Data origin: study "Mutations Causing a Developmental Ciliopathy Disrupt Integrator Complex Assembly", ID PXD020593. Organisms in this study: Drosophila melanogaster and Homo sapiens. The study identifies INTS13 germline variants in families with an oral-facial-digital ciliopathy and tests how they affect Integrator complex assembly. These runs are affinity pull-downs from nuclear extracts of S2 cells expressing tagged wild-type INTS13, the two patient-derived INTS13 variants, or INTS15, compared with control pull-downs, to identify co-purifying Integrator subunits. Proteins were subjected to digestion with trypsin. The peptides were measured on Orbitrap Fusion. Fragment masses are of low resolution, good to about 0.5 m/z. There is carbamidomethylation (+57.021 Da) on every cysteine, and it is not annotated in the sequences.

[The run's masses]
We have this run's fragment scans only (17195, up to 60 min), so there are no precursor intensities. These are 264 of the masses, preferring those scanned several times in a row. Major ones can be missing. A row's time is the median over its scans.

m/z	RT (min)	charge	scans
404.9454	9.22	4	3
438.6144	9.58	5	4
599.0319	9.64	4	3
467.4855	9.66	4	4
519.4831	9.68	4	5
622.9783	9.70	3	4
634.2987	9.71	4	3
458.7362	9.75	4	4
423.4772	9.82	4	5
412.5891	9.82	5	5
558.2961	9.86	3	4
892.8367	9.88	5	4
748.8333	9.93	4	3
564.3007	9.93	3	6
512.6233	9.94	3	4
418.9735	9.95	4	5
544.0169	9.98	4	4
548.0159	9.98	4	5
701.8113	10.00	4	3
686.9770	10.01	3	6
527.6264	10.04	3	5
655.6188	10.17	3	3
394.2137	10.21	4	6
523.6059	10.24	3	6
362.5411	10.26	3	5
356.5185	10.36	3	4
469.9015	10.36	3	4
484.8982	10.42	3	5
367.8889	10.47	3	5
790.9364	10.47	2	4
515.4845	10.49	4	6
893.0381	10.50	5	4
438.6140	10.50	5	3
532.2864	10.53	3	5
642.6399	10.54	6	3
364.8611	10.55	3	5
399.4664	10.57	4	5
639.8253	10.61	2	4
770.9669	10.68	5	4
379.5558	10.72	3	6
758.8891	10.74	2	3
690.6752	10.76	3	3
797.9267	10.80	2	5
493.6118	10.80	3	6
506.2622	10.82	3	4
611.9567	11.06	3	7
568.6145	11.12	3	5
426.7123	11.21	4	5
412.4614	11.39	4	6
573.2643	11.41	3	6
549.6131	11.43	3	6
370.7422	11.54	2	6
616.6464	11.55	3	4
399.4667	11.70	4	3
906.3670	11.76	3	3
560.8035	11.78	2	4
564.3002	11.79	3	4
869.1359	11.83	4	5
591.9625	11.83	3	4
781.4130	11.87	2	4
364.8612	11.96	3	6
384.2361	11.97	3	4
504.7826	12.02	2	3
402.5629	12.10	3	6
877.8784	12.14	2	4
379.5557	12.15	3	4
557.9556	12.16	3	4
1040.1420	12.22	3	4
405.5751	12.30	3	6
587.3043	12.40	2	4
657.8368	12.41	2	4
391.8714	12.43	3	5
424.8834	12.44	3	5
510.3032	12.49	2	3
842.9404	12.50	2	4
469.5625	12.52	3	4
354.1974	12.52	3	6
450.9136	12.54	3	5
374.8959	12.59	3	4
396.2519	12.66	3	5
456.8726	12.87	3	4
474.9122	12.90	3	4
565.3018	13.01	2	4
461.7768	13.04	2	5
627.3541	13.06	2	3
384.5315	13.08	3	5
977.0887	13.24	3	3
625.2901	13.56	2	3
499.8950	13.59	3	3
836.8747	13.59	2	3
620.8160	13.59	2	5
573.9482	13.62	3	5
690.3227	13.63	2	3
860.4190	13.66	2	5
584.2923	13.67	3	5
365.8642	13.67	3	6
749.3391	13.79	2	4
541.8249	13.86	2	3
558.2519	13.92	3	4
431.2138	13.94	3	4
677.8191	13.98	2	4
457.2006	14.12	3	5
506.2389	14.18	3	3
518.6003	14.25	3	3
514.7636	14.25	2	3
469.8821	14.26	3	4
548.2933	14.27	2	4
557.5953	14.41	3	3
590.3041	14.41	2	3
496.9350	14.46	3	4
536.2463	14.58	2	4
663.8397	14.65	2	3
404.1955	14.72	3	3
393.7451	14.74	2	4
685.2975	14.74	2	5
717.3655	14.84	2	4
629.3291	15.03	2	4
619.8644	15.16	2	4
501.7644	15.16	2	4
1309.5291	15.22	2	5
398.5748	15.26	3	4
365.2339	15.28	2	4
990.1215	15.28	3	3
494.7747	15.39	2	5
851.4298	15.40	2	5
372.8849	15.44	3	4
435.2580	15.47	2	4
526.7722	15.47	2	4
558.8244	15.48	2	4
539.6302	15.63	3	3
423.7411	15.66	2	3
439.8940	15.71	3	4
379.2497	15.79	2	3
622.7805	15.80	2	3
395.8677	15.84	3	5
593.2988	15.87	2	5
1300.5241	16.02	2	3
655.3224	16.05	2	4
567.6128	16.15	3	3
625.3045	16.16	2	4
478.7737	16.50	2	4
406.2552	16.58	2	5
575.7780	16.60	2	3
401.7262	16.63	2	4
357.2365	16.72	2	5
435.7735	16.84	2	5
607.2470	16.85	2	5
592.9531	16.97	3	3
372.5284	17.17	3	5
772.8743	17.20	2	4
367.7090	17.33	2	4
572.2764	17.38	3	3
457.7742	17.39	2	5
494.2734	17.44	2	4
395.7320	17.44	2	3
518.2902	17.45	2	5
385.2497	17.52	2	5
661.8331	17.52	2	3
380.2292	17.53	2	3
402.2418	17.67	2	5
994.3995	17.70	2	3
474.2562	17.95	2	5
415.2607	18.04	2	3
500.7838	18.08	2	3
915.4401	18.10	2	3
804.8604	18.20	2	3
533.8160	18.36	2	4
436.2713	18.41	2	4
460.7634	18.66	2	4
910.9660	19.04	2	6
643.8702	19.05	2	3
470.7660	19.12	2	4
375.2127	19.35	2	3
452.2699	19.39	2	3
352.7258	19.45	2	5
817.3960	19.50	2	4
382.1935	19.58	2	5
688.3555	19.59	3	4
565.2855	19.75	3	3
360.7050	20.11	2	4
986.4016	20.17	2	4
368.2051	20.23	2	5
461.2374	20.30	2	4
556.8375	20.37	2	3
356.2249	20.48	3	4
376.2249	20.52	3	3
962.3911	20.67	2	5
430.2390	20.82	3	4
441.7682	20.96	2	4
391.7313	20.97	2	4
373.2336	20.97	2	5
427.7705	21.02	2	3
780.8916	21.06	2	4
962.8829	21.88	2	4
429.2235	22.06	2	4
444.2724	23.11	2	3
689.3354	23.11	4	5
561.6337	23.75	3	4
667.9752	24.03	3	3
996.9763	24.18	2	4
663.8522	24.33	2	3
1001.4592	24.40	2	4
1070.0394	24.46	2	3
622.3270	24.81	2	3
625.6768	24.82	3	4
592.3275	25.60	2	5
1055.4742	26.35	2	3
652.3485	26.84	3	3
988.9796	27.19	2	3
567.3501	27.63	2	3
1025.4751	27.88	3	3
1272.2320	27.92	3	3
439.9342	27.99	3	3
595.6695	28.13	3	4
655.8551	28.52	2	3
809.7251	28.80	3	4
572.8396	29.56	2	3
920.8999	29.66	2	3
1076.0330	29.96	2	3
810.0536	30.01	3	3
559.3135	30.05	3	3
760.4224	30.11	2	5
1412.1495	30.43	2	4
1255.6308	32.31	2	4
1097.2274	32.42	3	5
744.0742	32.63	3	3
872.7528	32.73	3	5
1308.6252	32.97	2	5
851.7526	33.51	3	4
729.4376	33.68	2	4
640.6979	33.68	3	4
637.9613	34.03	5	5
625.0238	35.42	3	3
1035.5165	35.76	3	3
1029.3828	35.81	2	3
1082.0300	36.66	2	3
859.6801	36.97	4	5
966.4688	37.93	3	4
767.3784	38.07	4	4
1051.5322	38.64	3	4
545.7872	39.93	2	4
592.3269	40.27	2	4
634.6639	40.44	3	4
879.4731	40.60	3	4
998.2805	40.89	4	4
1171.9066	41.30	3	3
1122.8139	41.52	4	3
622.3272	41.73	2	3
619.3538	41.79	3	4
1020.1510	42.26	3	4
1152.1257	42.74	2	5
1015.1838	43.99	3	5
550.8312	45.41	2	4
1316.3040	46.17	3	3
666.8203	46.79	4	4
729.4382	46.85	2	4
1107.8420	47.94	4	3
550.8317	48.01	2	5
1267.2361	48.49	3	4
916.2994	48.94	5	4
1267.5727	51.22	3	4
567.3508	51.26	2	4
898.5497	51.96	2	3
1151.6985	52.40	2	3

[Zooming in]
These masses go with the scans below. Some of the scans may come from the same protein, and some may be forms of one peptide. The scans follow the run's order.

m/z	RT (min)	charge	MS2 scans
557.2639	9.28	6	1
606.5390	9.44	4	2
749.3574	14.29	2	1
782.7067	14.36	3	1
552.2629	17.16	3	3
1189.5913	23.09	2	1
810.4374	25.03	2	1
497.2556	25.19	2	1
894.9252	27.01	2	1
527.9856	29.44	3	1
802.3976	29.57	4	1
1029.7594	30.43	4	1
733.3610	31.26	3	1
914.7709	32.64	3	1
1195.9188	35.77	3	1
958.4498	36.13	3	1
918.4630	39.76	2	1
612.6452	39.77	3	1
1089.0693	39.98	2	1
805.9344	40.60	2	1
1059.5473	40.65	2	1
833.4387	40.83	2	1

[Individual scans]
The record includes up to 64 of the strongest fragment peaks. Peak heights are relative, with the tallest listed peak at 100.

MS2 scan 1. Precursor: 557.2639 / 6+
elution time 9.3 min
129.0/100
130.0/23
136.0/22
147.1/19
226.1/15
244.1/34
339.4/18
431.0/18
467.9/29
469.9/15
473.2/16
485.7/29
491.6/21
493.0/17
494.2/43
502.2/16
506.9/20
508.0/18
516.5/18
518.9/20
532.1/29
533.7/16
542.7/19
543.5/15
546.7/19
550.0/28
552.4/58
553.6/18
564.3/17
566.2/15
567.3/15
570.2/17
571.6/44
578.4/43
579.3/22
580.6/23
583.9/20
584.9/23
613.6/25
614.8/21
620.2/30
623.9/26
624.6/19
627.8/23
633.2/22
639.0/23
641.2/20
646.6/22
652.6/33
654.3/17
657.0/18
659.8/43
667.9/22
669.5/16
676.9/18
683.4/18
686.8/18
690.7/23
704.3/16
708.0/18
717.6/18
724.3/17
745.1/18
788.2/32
Matched peaks:
147.1,y1
244.1,y2
652.6,y18 3+
494.2,b9 2+
542.7,b10 2+
578.4,b11 2+
627.8,b12 2+
129.0,y1-H2O
641.2,b6-H2O
226.1,b2 or y2-H2O
788.2,y7 or b7
Sequence: KPESCGEKAPAVEPTHSTDASQKDDDEGKPK, highly likely
From: IP13529p (anon-21Cb, Q9VPM7)

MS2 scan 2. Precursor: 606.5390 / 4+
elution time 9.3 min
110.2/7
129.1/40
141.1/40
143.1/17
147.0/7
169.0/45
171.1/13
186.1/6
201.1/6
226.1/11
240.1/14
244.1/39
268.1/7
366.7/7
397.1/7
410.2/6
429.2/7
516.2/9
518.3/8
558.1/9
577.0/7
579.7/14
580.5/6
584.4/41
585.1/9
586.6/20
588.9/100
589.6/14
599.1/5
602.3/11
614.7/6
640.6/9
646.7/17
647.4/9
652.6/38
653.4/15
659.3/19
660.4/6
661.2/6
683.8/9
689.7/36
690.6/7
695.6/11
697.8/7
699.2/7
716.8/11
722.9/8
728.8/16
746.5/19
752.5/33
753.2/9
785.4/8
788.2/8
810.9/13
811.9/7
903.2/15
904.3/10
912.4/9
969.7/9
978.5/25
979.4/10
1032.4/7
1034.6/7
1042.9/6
Relative to scan 1, this peptide measures about 915.41 Da lighter. Recurring here: that scan's y1, y2 and y18 3+.
Matched peaks:
147.0,y1
244.1,y2
429.2,y4
558.1,y5
788.2,y7
903.2,y8
516.2,y9 2+
659.3,y12 2+
716.8,y13 2+
810.9,y15 2+
586.6,y16 3+
978.5,y18 2+
652.6,y18 3+
1042.9,y19 2+
695.6,y19 3+
728.8,y20 3+
169.0,b2
240.1,b3
588.9,b12 2+
584.4,b17 3+
129.1,y1-H2O
226.1,y2-H2O
785.4,b8-H2O
141.1,a2
602.3,p-H2O 4+
904.3,y8 isotope
Sequence: APAVEPTHSTDASQKDDDEGKPK, almost certain
From: IP13529p (anon-21Cb, Q9VPM7)

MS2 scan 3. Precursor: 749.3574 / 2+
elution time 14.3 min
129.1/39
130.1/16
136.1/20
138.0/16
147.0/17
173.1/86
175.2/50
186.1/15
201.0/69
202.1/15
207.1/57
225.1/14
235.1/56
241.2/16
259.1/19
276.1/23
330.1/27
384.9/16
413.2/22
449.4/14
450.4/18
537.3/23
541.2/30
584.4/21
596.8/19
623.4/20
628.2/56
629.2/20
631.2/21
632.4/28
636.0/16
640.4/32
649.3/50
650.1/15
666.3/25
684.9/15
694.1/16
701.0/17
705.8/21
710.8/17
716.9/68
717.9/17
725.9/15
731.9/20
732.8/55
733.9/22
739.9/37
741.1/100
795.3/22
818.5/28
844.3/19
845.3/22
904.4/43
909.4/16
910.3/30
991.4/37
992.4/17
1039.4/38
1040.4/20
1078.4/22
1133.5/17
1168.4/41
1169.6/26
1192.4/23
Matched peaks:
175.2,y1
276.1,y2
413.2,y3
541.2,y4
628.2,y5
904.4,y7
991.4,y8
1078.4,y9
1192.4,y10
596.8,y10 2+
632.4,y11 2+
705.8,y12 2+
235.1,b2
259.1,y2-NH3
207.1,a2
739.9,p-H2O 2+
136.1,Imm-Y
629.2,y5 isotope
992.4,y8 isotope
Sequence: SFANSSYLSQHTR, almost certain
From: Zinc finger protein squeeze (sqz, Q9VDZ3)

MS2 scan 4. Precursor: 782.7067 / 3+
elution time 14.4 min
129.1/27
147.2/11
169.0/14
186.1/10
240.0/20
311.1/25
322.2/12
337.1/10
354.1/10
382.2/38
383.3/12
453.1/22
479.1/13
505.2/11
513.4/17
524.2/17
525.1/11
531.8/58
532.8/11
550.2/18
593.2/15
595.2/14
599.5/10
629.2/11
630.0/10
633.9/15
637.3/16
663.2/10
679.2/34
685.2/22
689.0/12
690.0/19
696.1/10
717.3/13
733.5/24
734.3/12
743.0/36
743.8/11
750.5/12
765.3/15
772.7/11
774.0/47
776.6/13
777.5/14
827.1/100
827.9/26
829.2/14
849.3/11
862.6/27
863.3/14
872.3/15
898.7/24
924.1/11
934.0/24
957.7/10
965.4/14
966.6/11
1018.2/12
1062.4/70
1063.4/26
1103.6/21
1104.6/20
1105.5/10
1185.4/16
Matched peaks:
147.2,y1
505.2,y5
777.5,y8
965.4,y10
1062.4,y11
531.8,y11 2+
186.1,b2
479.1,b9 2+
1185.4,b11
593.2,b11 2+
829.2,b16 2+
129.1,y1-H2O
169.0,b2-NH3
633.9,b12-H2O 2+
1063.4,y11 isotope
Sequence: ANKPESNESLDVPSTSNAAEASK, highly likely
From: AT18503p (CG11184, Q6NN82)

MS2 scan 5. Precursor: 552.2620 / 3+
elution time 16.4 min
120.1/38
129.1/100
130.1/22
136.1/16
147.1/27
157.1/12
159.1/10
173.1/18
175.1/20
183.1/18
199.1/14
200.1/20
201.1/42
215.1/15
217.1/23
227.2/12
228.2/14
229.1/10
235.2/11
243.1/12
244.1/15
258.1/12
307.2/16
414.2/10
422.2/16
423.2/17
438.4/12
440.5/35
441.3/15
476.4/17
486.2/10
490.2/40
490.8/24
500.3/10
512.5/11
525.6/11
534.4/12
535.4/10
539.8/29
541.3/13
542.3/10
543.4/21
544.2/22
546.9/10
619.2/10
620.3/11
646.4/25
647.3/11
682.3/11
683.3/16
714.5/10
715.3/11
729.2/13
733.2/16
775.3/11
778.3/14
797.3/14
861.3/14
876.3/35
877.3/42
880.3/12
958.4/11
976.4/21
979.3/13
Matched peaks:
235.2,y2
414.2,b3
880.3,b7
440.5,b7 2+
979.3,b8
490.2,b8 2+
539.8,b9 2+
217.1,y2-H2O
775.3,y7 or b13 2+
120.1,Imm-F
Sequence: FEHLSHEVVVDQES, almost certain
From: Ada2a-containing complex component 1 (Atac1, Q9VM59)

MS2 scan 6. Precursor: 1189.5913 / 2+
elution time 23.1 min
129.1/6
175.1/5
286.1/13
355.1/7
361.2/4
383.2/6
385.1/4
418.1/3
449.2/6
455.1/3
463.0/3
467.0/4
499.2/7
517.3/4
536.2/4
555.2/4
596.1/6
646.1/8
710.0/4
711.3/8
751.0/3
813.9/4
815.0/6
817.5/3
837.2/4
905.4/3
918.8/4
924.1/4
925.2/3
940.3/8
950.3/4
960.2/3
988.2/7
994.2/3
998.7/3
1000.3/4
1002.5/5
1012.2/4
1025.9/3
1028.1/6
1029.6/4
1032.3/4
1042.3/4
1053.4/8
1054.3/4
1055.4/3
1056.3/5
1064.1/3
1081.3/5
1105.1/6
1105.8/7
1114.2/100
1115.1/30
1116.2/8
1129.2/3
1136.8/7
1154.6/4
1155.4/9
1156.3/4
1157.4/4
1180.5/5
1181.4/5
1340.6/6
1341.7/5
Matched peaks:
175.1,y1
361.2,y2
418.1,y3
817.5,y7
517.3,b5
905.4,b8
499.2,b5-H2O
Sequence: SATKEEQMQITSQVTGQIGWR, highly likely
From: Adaptor protein complex 2, mu subunit, isoform A (AP-2mu, O62530)

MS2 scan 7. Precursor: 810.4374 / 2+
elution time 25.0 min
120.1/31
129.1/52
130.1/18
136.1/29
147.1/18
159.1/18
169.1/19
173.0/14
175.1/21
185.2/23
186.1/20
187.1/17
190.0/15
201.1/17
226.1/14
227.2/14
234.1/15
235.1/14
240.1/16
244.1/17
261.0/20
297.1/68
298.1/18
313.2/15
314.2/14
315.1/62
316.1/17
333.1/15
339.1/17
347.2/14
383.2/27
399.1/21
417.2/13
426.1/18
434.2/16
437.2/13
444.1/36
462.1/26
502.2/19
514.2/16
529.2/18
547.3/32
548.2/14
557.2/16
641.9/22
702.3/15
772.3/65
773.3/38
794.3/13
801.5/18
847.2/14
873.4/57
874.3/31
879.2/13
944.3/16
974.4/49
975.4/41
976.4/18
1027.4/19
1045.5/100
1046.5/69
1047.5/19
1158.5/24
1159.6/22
Matched peaks:
147.1,y1
234.1,y2
347.2,y3
547.3,y5
772.3,y7
873.4,y8
437.2,y8 2+
974.4,y9
1045.5,y10
1158.5,y11
315.1,b3
462.1,b4
129.1,y1-H2O
169.1,b2-H2O
297.1,b3-H2O
444.1,b4-H2O
557.2,b5-H2O
159.1,a2
434.2,a4
801.5,p-H2O 2+
120.1,Imm-F
548.2,y5 isotope
773.3,y7 isotope
874.3,y8 isotope
1046.5,y10 isotope
1159.6,y11 isotope
Sequence: EGQFIATTPQSLISK, almost certain
From: IP13529p (anon-21Cb, Q9VPM7)

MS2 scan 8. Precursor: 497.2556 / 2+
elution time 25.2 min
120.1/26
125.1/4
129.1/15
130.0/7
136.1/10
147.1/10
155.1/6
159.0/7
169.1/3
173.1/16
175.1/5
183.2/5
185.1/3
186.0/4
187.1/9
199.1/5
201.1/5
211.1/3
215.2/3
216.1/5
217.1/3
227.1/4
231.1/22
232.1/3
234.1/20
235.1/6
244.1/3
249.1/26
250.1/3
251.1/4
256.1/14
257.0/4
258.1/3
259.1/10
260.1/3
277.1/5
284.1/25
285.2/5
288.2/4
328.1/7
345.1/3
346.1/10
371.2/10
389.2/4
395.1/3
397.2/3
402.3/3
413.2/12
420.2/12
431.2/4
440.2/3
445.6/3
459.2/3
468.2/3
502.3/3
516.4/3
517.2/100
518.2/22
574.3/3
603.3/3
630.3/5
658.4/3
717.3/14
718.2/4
Matched peaks:
147.1,y1
234.1,y2
420.2,y3
517.2,y4
630.3,y5
717.3,y6
277.1,b2
574.3,b5
129.1,y1-H2O
216.1,y2-H2O
259.1,b2-H2O
346.1,b3-H2O
459.2,b4-H2O
249.1,a2
120.1,Imm-F
159.0,Imm-W
518.2,y4 isotope
718.2,y6 isotope
Sequence: EFSIPWSK, almost certain
From: IP13529p (anon-21Cb, Q9VPM7)

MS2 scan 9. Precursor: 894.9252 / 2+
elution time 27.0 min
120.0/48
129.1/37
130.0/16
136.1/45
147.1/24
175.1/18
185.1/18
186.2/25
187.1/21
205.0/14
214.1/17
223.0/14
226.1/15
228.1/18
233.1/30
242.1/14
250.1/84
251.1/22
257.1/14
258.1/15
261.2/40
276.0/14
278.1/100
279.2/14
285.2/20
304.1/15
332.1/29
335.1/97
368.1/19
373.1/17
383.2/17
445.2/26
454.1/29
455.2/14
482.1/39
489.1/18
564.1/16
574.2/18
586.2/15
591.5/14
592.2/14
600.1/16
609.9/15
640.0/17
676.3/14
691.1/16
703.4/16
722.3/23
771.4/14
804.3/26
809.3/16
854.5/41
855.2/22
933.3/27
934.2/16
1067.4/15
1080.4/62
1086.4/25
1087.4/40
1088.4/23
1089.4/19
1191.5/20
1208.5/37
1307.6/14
Matched peaks:
147.1,y1
261.2,y2
332.1,y3
445.2,y4
574.2,y5
703.4,y6
804.3,y7
933.3,y8
1080.4,y9
1208.5,y10
1307.6,y11
278.1,b2
335.1,b3
482.1,b4
1086.4,b9
129.1,y1-H2O
1191.5,y10-NH3
564.1,b5-NH3
250.1,a2
454.1,a4
120.0,Imm-F
136.1,Imm-Y
934.2,y8 isotope
Sequence: NYGFVQFETEELANK, almost certain
From: HL05936p (Neos, Q7KLX0)

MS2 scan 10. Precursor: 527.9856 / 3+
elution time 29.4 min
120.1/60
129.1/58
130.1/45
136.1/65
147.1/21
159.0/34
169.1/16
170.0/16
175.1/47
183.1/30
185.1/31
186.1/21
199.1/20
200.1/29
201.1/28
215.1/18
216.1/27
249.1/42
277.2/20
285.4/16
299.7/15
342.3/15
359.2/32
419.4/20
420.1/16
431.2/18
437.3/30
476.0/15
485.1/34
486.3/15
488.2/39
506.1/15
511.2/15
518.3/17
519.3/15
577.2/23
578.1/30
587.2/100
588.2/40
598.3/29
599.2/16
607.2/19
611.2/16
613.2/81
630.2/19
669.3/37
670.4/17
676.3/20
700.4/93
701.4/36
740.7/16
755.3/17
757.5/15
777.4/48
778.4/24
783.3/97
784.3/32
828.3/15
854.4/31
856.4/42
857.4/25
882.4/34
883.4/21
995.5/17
Matched peaks:
175.1,y1
359.2,y3
488.2,y4
587.2,y5
700.4,y6
136.1,b2 2+
485.1,b4
598.3,b5
299.7,b5 2+
669.3,b6
783.3,b7
882.4,b8
995.5,b9
129.1,a1
588.2,y5 isotope
670.4,b6 isotope
701.4,y6 isotope
784.3,b7 isotope
883.4,b8 isotope
Sequence: RLNTLANVLVEALR, almost certain
From: IP13529p (anon-21Cb, Q9VPM7)

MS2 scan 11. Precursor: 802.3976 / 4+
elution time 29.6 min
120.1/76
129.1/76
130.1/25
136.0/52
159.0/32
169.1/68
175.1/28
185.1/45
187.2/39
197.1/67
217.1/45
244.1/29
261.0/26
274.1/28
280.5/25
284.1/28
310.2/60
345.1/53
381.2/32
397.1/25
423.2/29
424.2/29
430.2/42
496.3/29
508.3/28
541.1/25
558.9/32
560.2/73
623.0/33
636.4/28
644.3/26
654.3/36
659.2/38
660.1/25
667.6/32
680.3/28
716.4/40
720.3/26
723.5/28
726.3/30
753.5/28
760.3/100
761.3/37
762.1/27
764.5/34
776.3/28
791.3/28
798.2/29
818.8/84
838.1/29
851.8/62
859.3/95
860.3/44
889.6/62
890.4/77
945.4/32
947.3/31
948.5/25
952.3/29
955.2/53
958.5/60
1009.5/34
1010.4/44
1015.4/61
Matched peaks:
175.1,y1
423.2,y3
560.2,y4
280.5,y4 2+
659.2,y5
760.3,y6
859.3,y7
958.5,y8
1015.4,y9
508.3,y9 2+
680.3,y13 2+
890.4,y17 2+
726.3,y20 3+
764.5,y21 3+
818.8,y22 3+
851.8,y23 3+
129.1,b2
345.1,b4
541.1,b6
654.3,b7
1010.4,b19 2+
838.1,y16-H2O 2+
798.2,p-H2O 4+
120.1,Imm-F
136.0,Imm-Y
761.3,y6 isotope
860.3,y7 isotope
Sequence: AGESPVLVYDCVHSYLGN[Deamidated]GATGVVTVHTFR, more likely than not; or AGESPVLVYDCVHSYLGNGATGVVTVHTFR picked at isotope +1, less likely
Deamidation and a 13C precursor both add about 1 Da.
From: CG15717-PA (Dmel\CG15717, Q9VYG8)

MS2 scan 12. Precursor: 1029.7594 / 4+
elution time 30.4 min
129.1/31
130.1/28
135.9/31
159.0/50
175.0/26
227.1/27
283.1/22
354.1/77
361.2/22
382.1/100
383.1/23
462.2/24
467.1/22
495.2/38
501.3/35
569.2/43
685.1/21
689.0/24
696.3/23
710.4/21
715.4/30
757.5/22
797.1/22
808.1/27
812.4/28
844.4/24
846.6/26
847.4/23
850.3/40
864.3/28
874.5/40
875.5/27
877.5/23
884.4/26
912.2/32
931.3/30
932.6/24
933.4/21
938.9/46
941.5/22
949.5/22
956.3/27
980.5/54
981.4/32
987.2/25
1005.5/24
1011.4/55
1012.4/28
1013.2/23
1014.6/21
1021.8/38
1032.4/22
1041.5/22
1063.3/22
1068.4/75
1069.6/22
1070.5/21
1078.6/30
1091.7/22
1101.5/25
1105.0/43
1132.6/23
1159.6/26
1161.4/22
Matched peaks:
501.3,y4
715.4,y6
844.4,y7
1011.4,b10
757.5,b14 2+
980.5,b18 2+
129.1,y1-H2O
1078.6,b20 2+ or y19 2+
135.9,Imm-Y
1012.4,b10 isotope
Sequence: ASHAVDEVSDPYNQTETDPVKSEAINSSLWEITLLQK picked at isotope +1, more likely than not
From: LD21615p (Dmel\CG2875, Q9W4R1), if the peptide is right

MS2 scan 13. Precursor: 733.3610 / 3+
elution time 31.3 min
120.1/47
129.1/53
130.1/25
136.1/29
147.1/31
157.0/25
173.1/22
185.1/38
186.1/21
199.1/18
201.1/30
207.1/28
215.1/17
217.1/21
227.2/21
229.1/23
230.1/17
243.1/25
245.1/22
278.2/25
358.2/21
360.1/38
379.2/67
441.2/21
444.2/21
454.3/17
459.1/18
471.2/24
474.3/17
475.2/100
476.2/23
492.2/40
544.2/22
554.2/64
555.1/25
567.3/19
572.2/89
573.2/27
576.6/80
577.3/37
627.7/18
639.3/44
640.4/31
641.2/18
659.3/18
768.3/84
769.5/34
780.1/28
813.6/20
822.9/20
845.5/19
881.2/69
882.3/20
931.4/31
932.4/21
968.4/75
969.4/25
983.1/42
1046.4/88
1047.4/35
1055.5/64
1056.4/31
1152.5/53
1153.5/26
Matched peaks:
147.1,y1
278.2,y2
379.2,y3
492.2,y4
639.3,y5
768.3,y6
881.2,y7
441.2,y7 2+
968.4,y8
1055.5,y9
1152.5,y10
576.6,y10 2+
243.1,b2
358.2,b3
471.2,b4
931.4,b8
1046.4,b9
659.3,b12 2+
129.1,y1-H2O
554.2,b5-H2O
215.1,a2
544.2,a5
572.2,b5 or b10 2+
120.1,Imm-F
555.1,b5-H2O isotope
769.5,y6 isotope
882.3,y7 isotope
932.4,b8 isotope
969.4,y8 isotope
1047.4,b9 isotope
1056.4,y9 isotope
1153.5,y10 isotope
Sequence: KNDITPFDDPSSLEFLTMK, almost certain
From: Ribosome production factor 2 homolog (Non3, Q9VEB3)

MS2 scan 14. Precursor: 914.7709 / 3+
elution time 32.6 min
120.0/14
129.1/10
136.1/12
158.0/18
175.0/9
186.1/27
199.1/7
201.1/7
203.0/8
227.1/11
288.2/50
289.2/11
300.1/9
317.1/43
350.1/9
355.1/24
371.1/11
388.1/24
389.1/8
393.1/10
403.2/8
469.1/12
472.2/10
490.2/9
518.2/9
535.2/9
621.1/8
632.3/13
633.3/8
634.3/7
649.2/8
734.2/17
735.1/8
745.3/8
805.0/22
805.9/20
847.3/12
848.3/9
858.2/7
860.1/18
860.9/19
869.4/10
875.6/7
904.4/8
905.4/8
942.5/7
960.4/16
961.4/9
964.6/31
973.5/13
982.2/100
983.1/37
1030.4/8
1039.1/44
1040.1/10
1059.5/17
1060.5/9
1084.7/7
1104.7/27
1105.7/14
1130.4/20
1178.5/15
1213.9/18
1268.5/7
Matched peaks:
175.0,y1
288.2,y2
403.2,y3
518.2,y4
734.2,y6
960.4,y8
1059.5,y9
1130.4,y10
805.0,y14 2+
869.4,y15 2+
982.2,y17 2+
1039.1,y18 2+
1104.7,y19 2+
1178.5,y20 2+
1213.9,y21 2+
186.1,b2
317.1,b3
388.1,b4
535.2,b5
942.5,y8-H2O
860.1,y15-H2O 2+
300.1,b3-NH3
371.1,b4-NH3
158.0,a2 or y1-NH3
847.3,y7 or y22-H2O 3+
120.0,Imm-F
389.1,b4 isotope
735.1,y6 isotope
961.4,y8 isotope
1060.5,y9 isotope
Sequence: NAMAFMNPEQPLMHAVIISEDDIR, almost certain
From: Methyl-CpG binding domain protein-like, isoform C (MBD-like, A0A0B4KGZ0)

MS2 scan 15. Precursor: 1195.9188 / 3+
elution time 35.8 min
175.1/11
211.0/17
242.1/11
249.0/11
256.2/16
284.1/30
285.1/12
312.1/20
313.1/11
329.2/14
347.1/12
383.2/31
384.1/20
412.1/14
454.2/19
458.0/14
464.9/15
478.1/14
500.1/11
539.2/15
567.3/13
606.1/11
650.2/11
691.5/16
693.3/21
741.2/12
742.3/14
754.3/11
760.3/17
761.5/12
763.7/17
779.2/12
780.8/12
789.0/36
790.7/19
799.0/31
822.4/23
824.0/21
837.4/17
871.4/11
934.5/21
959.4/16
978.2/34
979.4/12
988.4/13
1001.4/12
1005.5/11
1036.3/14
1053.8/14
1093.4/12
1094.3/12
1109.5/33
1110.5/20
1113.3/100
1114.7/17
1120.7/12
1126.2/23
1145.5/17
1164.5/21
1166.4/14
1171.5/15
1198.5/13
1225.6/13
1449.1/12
Matched peaks:
347.1,y3
478.1,y4
606.1,y5
693.3,y6
822.4,y7
978.2,y9
1093.4,y10
1164.5,y11
789.0,y15 2+
458.0,b4
760.3,b7
799.0,b15 2+
1005.5,b19 2+
329.2,y3-H2O
312.1,b3-H2O
742.3,b7-H2O
Sequence: ESLQSTNPTNAPWVALVNSPITTADGVESQMEAK, highly likely
From: IP13529p (anon-21Cb, Q9VPM7)

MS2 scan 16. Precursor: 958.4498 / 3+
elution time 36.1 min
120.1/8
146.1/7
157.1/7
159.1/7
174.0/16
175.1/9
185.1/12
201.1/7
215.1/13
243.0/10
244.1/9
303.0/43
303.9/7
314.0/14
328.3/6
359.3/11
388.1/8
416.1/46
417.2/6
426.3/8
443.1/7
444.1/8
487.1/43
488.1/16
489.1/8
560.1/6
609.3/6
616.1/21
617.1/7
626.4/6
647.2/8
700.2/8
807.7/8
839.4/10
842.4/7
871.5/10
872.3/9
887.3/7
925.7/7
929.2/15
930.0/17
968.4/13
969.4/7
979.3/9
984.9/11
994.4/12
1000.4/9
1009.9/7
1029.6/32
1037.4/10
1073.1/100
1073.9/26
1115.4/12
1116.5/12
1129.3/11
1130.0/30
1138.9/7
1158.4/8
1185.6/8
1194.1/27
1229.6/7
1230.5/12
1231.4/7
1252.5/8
Matched peaks:
359.3,y3
609.3,y5
839.4,y7
968.4,y8
1115.4,y9
1252.5,y10
700.2,y11 2+
807.7,y13 2+
929.2,y15 2+
994.4,y16 2+
1029.6,y17 2+
1073.1,y18 2+
1130.0,y19 2+
1194.1,y20 2+
1229.6,y21 2+
174.0,b1
303.0,b2
416.1,b3
487.1,b4
616.1,b5
887.3,b8
157.1,y1-H2O
984.9,y16-H2O 2+
146.1,a1
388.1,a3
120.1,Imm-F
417.2,b3 isotope
488.1,b4 isotope
617.1,b5 isotope
969.4,y8 isotope
Sequence: [Acetyl]-MEIAEISAEDEDVFHFETEHLALR, almost certain
From: Ada2a-containing complex component 1 (Atac1, Q9VM59)

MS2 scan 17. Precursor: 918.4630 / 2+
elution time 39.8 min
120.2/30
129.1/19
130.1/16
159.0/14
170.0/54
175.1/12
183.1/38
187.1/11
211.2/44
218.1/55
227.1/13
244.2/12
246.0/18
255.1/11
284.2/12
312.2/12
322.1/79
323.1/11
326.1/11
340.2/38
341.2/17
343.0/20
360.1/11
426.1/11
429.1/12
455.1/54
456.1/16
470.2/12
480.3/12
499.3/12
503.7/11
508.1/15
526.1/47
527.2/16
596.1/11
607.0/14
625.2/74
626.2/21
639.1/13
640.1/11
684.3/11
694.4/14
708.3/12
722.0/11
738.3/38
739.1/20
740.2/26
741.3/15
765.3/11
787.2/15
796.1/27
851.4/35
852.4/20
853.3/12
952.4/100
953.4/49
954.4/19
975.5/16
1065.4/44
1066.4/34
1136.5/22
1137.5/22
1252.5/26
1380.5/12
Matched peaks:
175.1,y1
322.1,y2
625.2,y5
738.3,y6
851.4,y7
952.4,y8
1065.4,y9
1136.5,y10
1380.5,y12
796.1,y14 2+
246.0,b2
343.0,b3
456.1,b4
326.1,b3-NH3
218.1,a2
626.2,y5 isotope
739.1,y6 isotope
852.4,y7 isotope
953.4,y8 isotope
1066.4,y9 isotope
Sequence: NMPLEDAITLISTDFR, almost certain
From: HL05936p (Neos, Q7KLX0)

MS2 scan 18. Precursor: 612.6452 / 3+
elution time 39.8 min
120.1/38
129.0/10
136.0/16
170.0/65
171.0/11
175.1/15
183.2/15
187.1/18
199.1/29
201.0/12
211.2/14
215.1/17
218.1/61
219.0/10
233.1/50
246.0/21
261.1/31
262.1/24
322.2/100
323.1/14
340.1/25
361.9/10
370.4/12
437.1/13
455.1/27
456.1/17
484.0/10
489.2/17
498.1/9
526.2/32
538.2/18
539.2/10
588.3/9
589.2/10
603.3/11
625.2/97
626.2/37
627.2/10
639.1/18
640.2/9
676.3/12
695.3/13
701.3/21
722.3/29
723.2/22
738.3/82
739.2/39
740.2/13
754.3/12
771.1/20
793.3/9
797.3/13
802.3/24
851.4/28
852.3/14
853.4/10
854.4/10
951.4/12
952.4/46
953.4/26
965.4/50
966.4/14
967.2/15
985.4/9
The same neutral mass as scan 17, at another charge and at about the same time. Shared peaks include scan 17's b2, y1, y2, y5, y6, y7 and y8.
Matched peaks:
175.1,y1
322.2,y2
437.1,y3
538.2,y4
625.2,y5
738.3,y6
851.4,y7
952.4,y8
246.0,b2
985.4,b9
754.3,b7-NH3
218.1,a2
120.1,Imm-F
626.2,y5 isotope
739.2,y6 isotope
852.3,y7 isotope
953.4,y8 isotope
Sequence: NMPLEDAITLISTDFR, almost certain
From: HL05936p (Neos, Q7KLX0)

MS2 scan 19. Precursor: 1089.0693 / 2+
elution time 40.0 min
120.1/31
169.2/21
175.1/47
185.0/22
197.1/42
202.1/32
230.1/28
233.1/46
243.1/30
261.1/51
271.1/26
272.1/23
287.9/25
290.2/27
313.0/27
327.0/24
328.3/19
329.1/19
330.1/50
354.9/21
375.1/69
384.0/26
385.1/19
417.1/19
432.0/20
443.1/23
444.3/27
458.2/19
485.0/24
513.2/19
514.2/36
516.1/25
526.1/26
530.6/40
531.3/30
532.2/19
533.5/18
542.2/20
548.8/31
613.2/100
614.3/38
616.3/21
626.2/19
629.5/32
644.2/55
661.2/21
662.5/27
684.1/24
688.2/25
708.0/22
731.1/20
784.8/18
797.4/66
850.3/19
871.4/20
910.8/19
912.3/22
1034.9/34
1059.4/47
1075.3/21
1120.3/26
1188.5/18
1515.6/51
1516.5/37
Matched peaks:
175.1,y1
290.2,y2
516.1,y4
613.2,y5
684.1,y6
797.4,y7
912.3,y8
1059.4,y9
530.6,y9 2+
1188.5,y10
1515.6,y13
261.1,b2
375.1,b3
662.5,b6
243.1,b2-H2O
444.3,b4-H2O
531.3,b5-H2O
644.2,b6-H2O
233.1,a2
614.3,y5 isotope
1516.5,y13 isotope
Sequence: FINSSLPVMEFDLAPLLDR, almost certain
From: LD21615p (Dmel\CG2875, Q9W4R1)

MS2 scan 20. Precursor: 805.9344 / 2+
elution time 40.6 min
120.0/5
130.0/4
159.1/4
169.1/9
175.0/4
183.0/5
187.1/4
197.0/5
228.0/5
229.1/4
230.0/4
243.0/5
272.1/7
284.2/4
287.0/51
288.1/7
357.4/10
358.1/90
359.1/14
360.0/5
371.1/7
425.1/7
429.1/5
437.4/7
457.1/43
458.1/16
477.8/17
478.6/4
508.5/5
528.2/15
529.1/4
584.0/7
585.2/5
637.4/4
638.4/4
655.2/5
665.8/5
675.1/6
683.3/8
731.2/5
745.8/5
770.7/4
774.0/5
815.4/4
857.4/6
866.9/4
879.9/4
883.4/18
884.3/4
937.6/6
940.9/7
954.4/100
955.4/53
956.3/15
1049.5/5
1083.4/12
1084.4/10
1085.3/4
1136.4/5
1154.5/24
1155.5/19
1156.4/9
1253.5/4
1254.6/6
Matched peaks:
175.0,y1
272.1,y2
371.1,y3
857.4,y7
954.4,y8
477.8,y8 2+
1083.4,y9
1154.5,y10
287.0,b2
358.1,b3
457.1,b4
528.2,b5
1136.4,y10-H2O
120.0,Imm-F
359.1,b3 isotope
458.1,b4 isotope
529.1,b5 isotope
955.4,y8 isotope
1084.4,y9 isotope
1155.5,y10 isotope
Sequence: [Acetyl]-MIAVAEPPLEFVPR, almost certain
From: Shattered (shtd, Q9VXV3)

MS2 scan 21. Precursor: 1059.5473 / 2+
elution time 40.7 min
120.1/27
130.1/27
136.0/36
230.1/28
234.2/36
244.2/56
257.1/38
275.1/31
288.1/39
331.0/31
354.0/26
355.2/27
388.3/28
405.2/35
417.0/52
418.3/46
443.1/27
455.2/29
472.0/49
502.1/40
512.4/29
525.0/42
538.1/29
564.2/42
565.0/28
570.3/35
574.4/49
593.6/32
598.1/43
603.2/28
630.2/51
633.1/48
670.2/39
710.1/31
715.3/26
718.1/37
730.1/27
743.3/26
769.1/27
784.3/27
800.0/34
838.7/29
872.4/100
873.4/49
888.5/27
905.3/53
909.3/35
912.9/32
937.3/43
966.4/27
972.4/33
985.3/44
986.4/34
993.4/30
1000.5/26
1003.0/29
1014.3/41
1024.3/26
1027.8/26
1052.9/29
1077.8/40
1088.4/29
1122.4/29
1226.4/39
Matched peaks:
275.1,y2
388.3,y3
502.1,y4
630.2,y5
743.3,y6
872.4,y7
985.3,y8
1226.4,y10
417.0,b3
564.2,b4
130.1,y1-NH3
257.1,y2-H2O
633.1,b5-H2O
120.1,Imm-F
873.4,y7 isotope
986.4,y8 isotope
Sequence: [Acetyl]-MENFSLQQLIELQNIQK, almost certain
From: MIP29757p1 (CG42550-RA, F2FB51)

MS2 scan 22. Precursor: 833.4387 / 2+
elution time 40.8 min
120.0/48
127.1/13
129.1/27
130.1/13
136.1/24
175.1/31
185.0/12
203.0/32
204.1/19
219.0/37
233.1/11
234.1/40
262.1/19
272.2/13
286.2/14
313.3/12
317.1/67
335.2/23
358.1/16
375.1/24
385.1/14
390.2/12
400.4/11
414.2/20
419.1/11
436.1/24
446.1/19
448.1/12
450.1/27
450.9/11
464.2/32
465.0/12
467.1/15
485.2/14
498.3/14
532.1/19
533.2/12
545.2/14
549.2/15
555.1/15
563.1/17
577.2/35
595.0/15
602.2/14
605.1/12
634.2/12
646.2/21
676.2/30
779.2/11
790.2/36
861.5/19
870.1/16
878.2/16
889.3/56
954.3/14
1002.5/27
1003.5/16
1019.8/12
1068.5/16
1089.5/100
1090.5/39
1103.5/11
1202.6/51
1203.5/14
Matched peaks:
204.1,y2
335.2,y3
450.1,y4
563.1,y5
676.2,y6
790.2,y7
889.3,y8
1002.5,y9
1089.5,y10
1202.6,y11
203.0,b2
317.1,b3
464.2,b4
577.2,b5
1103.5,b10
185.0,b2-H2O
446.1,b4-H2O
646.2,b6-H2O
175.1,a2
436.1,a4
549.2,a5
545.2,y5-H2O or y10 2+
120.0,Imm-F
450.9,y4 isotope
465.0,b4 isotope
1003.5,y9 isotope
1090.5,y10 isotope
1203.5,y11 isotope
Sequence: AMNFLSIVNLLDMGK, almost certain
From: LD21615p (Dmel\CG2875, Q9W4R1)

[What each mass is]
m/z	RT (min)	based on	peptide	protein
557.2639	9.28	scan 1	KPESCGEKAPAVEPTHSTDASQKDDDEGKPK	anon-21Cb
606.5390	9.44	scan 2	APAVEPTHSTDASQKDDDEGKPK	anon-21Cb
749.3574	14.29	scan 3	SFANSSYLSQHTR	sqz
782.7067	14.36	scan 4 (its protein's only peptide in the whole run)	ANKPESNESLDVPSTSNAAEASK	AT18503p (Q6NN82) (rests on one peptide)
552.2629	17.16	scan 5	FEHLSHEVVVDQES	Atac1
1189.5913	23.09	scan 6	SATKEEQMQITSQVTGQIGWR	AP-2mu
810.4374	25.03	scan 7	EGQFIATTPQSLISK	anon-21Cb
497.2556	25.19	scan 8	EFSIPWSK	anon-21Cb
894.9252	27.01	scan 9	NYGFVQFETEELANK	Neos
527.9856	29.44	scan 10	RLNTLANVLVEALR	anon-21Cb
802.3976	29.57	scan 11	AGESPVLVYDCVHSYLGN[Deamidated]GATGVVTVHTFR (uncertain)	CG15717-PA (Q9VYG8)
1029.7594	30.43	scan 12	ASHAVDEVSDPYNQTETDPVKSEAINSSLWEITLLQK picked at isotope +1 (uncertain)	LD21615p (Q9W4R1), if the peptide is right
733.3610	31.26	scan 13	KNDITPFDDPSSLEFLTMK	Non3
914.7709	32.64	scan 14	NAMAFMNPEQPLMHAVIISEDDIR	MBD-like
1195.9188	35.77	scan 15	ESLQSTNPTNAPWVALVNSPITTADGVESQMEAK	anon-21Cb
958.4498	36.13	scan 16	[Acetyl]-MEIAEISAEDEDVFHFETEHLALR	Atac1
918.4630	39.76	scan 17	NMPLEDAITLISTDFR	Neos
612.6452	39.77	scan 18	NMPLEDAITLISTDFR	Neos
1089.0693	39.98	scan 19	FINSSLPVMEFDLAPLLDR	LD21615p (Q9W4R1)
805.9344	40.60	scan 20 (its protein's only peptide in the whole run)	[Acetyl]-MIAVAEPPLEFVPR	shtd (rests on one peptide)
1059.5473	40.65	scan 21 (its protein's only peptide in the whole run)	[Acetyl]-MENFSLQQLIELQNIQK	MIP29757p1 (F2FB51) (rests on one peptide)
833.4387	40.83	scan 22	AMNFLSIVNLLDMGK	LD21615p (Q9W4R1)

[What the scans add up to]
- Scans 1, 2, 7, 8, 10 and 15: 6 peptides of IP13529p (anon-21Cb, Q9VPM7). These scans cover residues 52-82, 223-230, 248-261, 293-307 and 493-526 of its 610 residues.
- Scans 5 and 16: 2 peptides of Ada2a-containing complex component 1 (Atac1, Q9VM59). These scans cover residues 1-24 and 343-356 of its 356 residues.
- Scans 9, 17 and 18: 2 peptides of HL05936p (Neos, Q7KLX0). These scans cover residues 65-79 and 223-238 of its 383 residues.
- Scans 19 and 22: 2 peptides of LD21615p (Dmel\CG2875, Q9W4R1). These scans cover residues 190-204 and 437-455 of its 497 residues. Scan 12 may belong here too.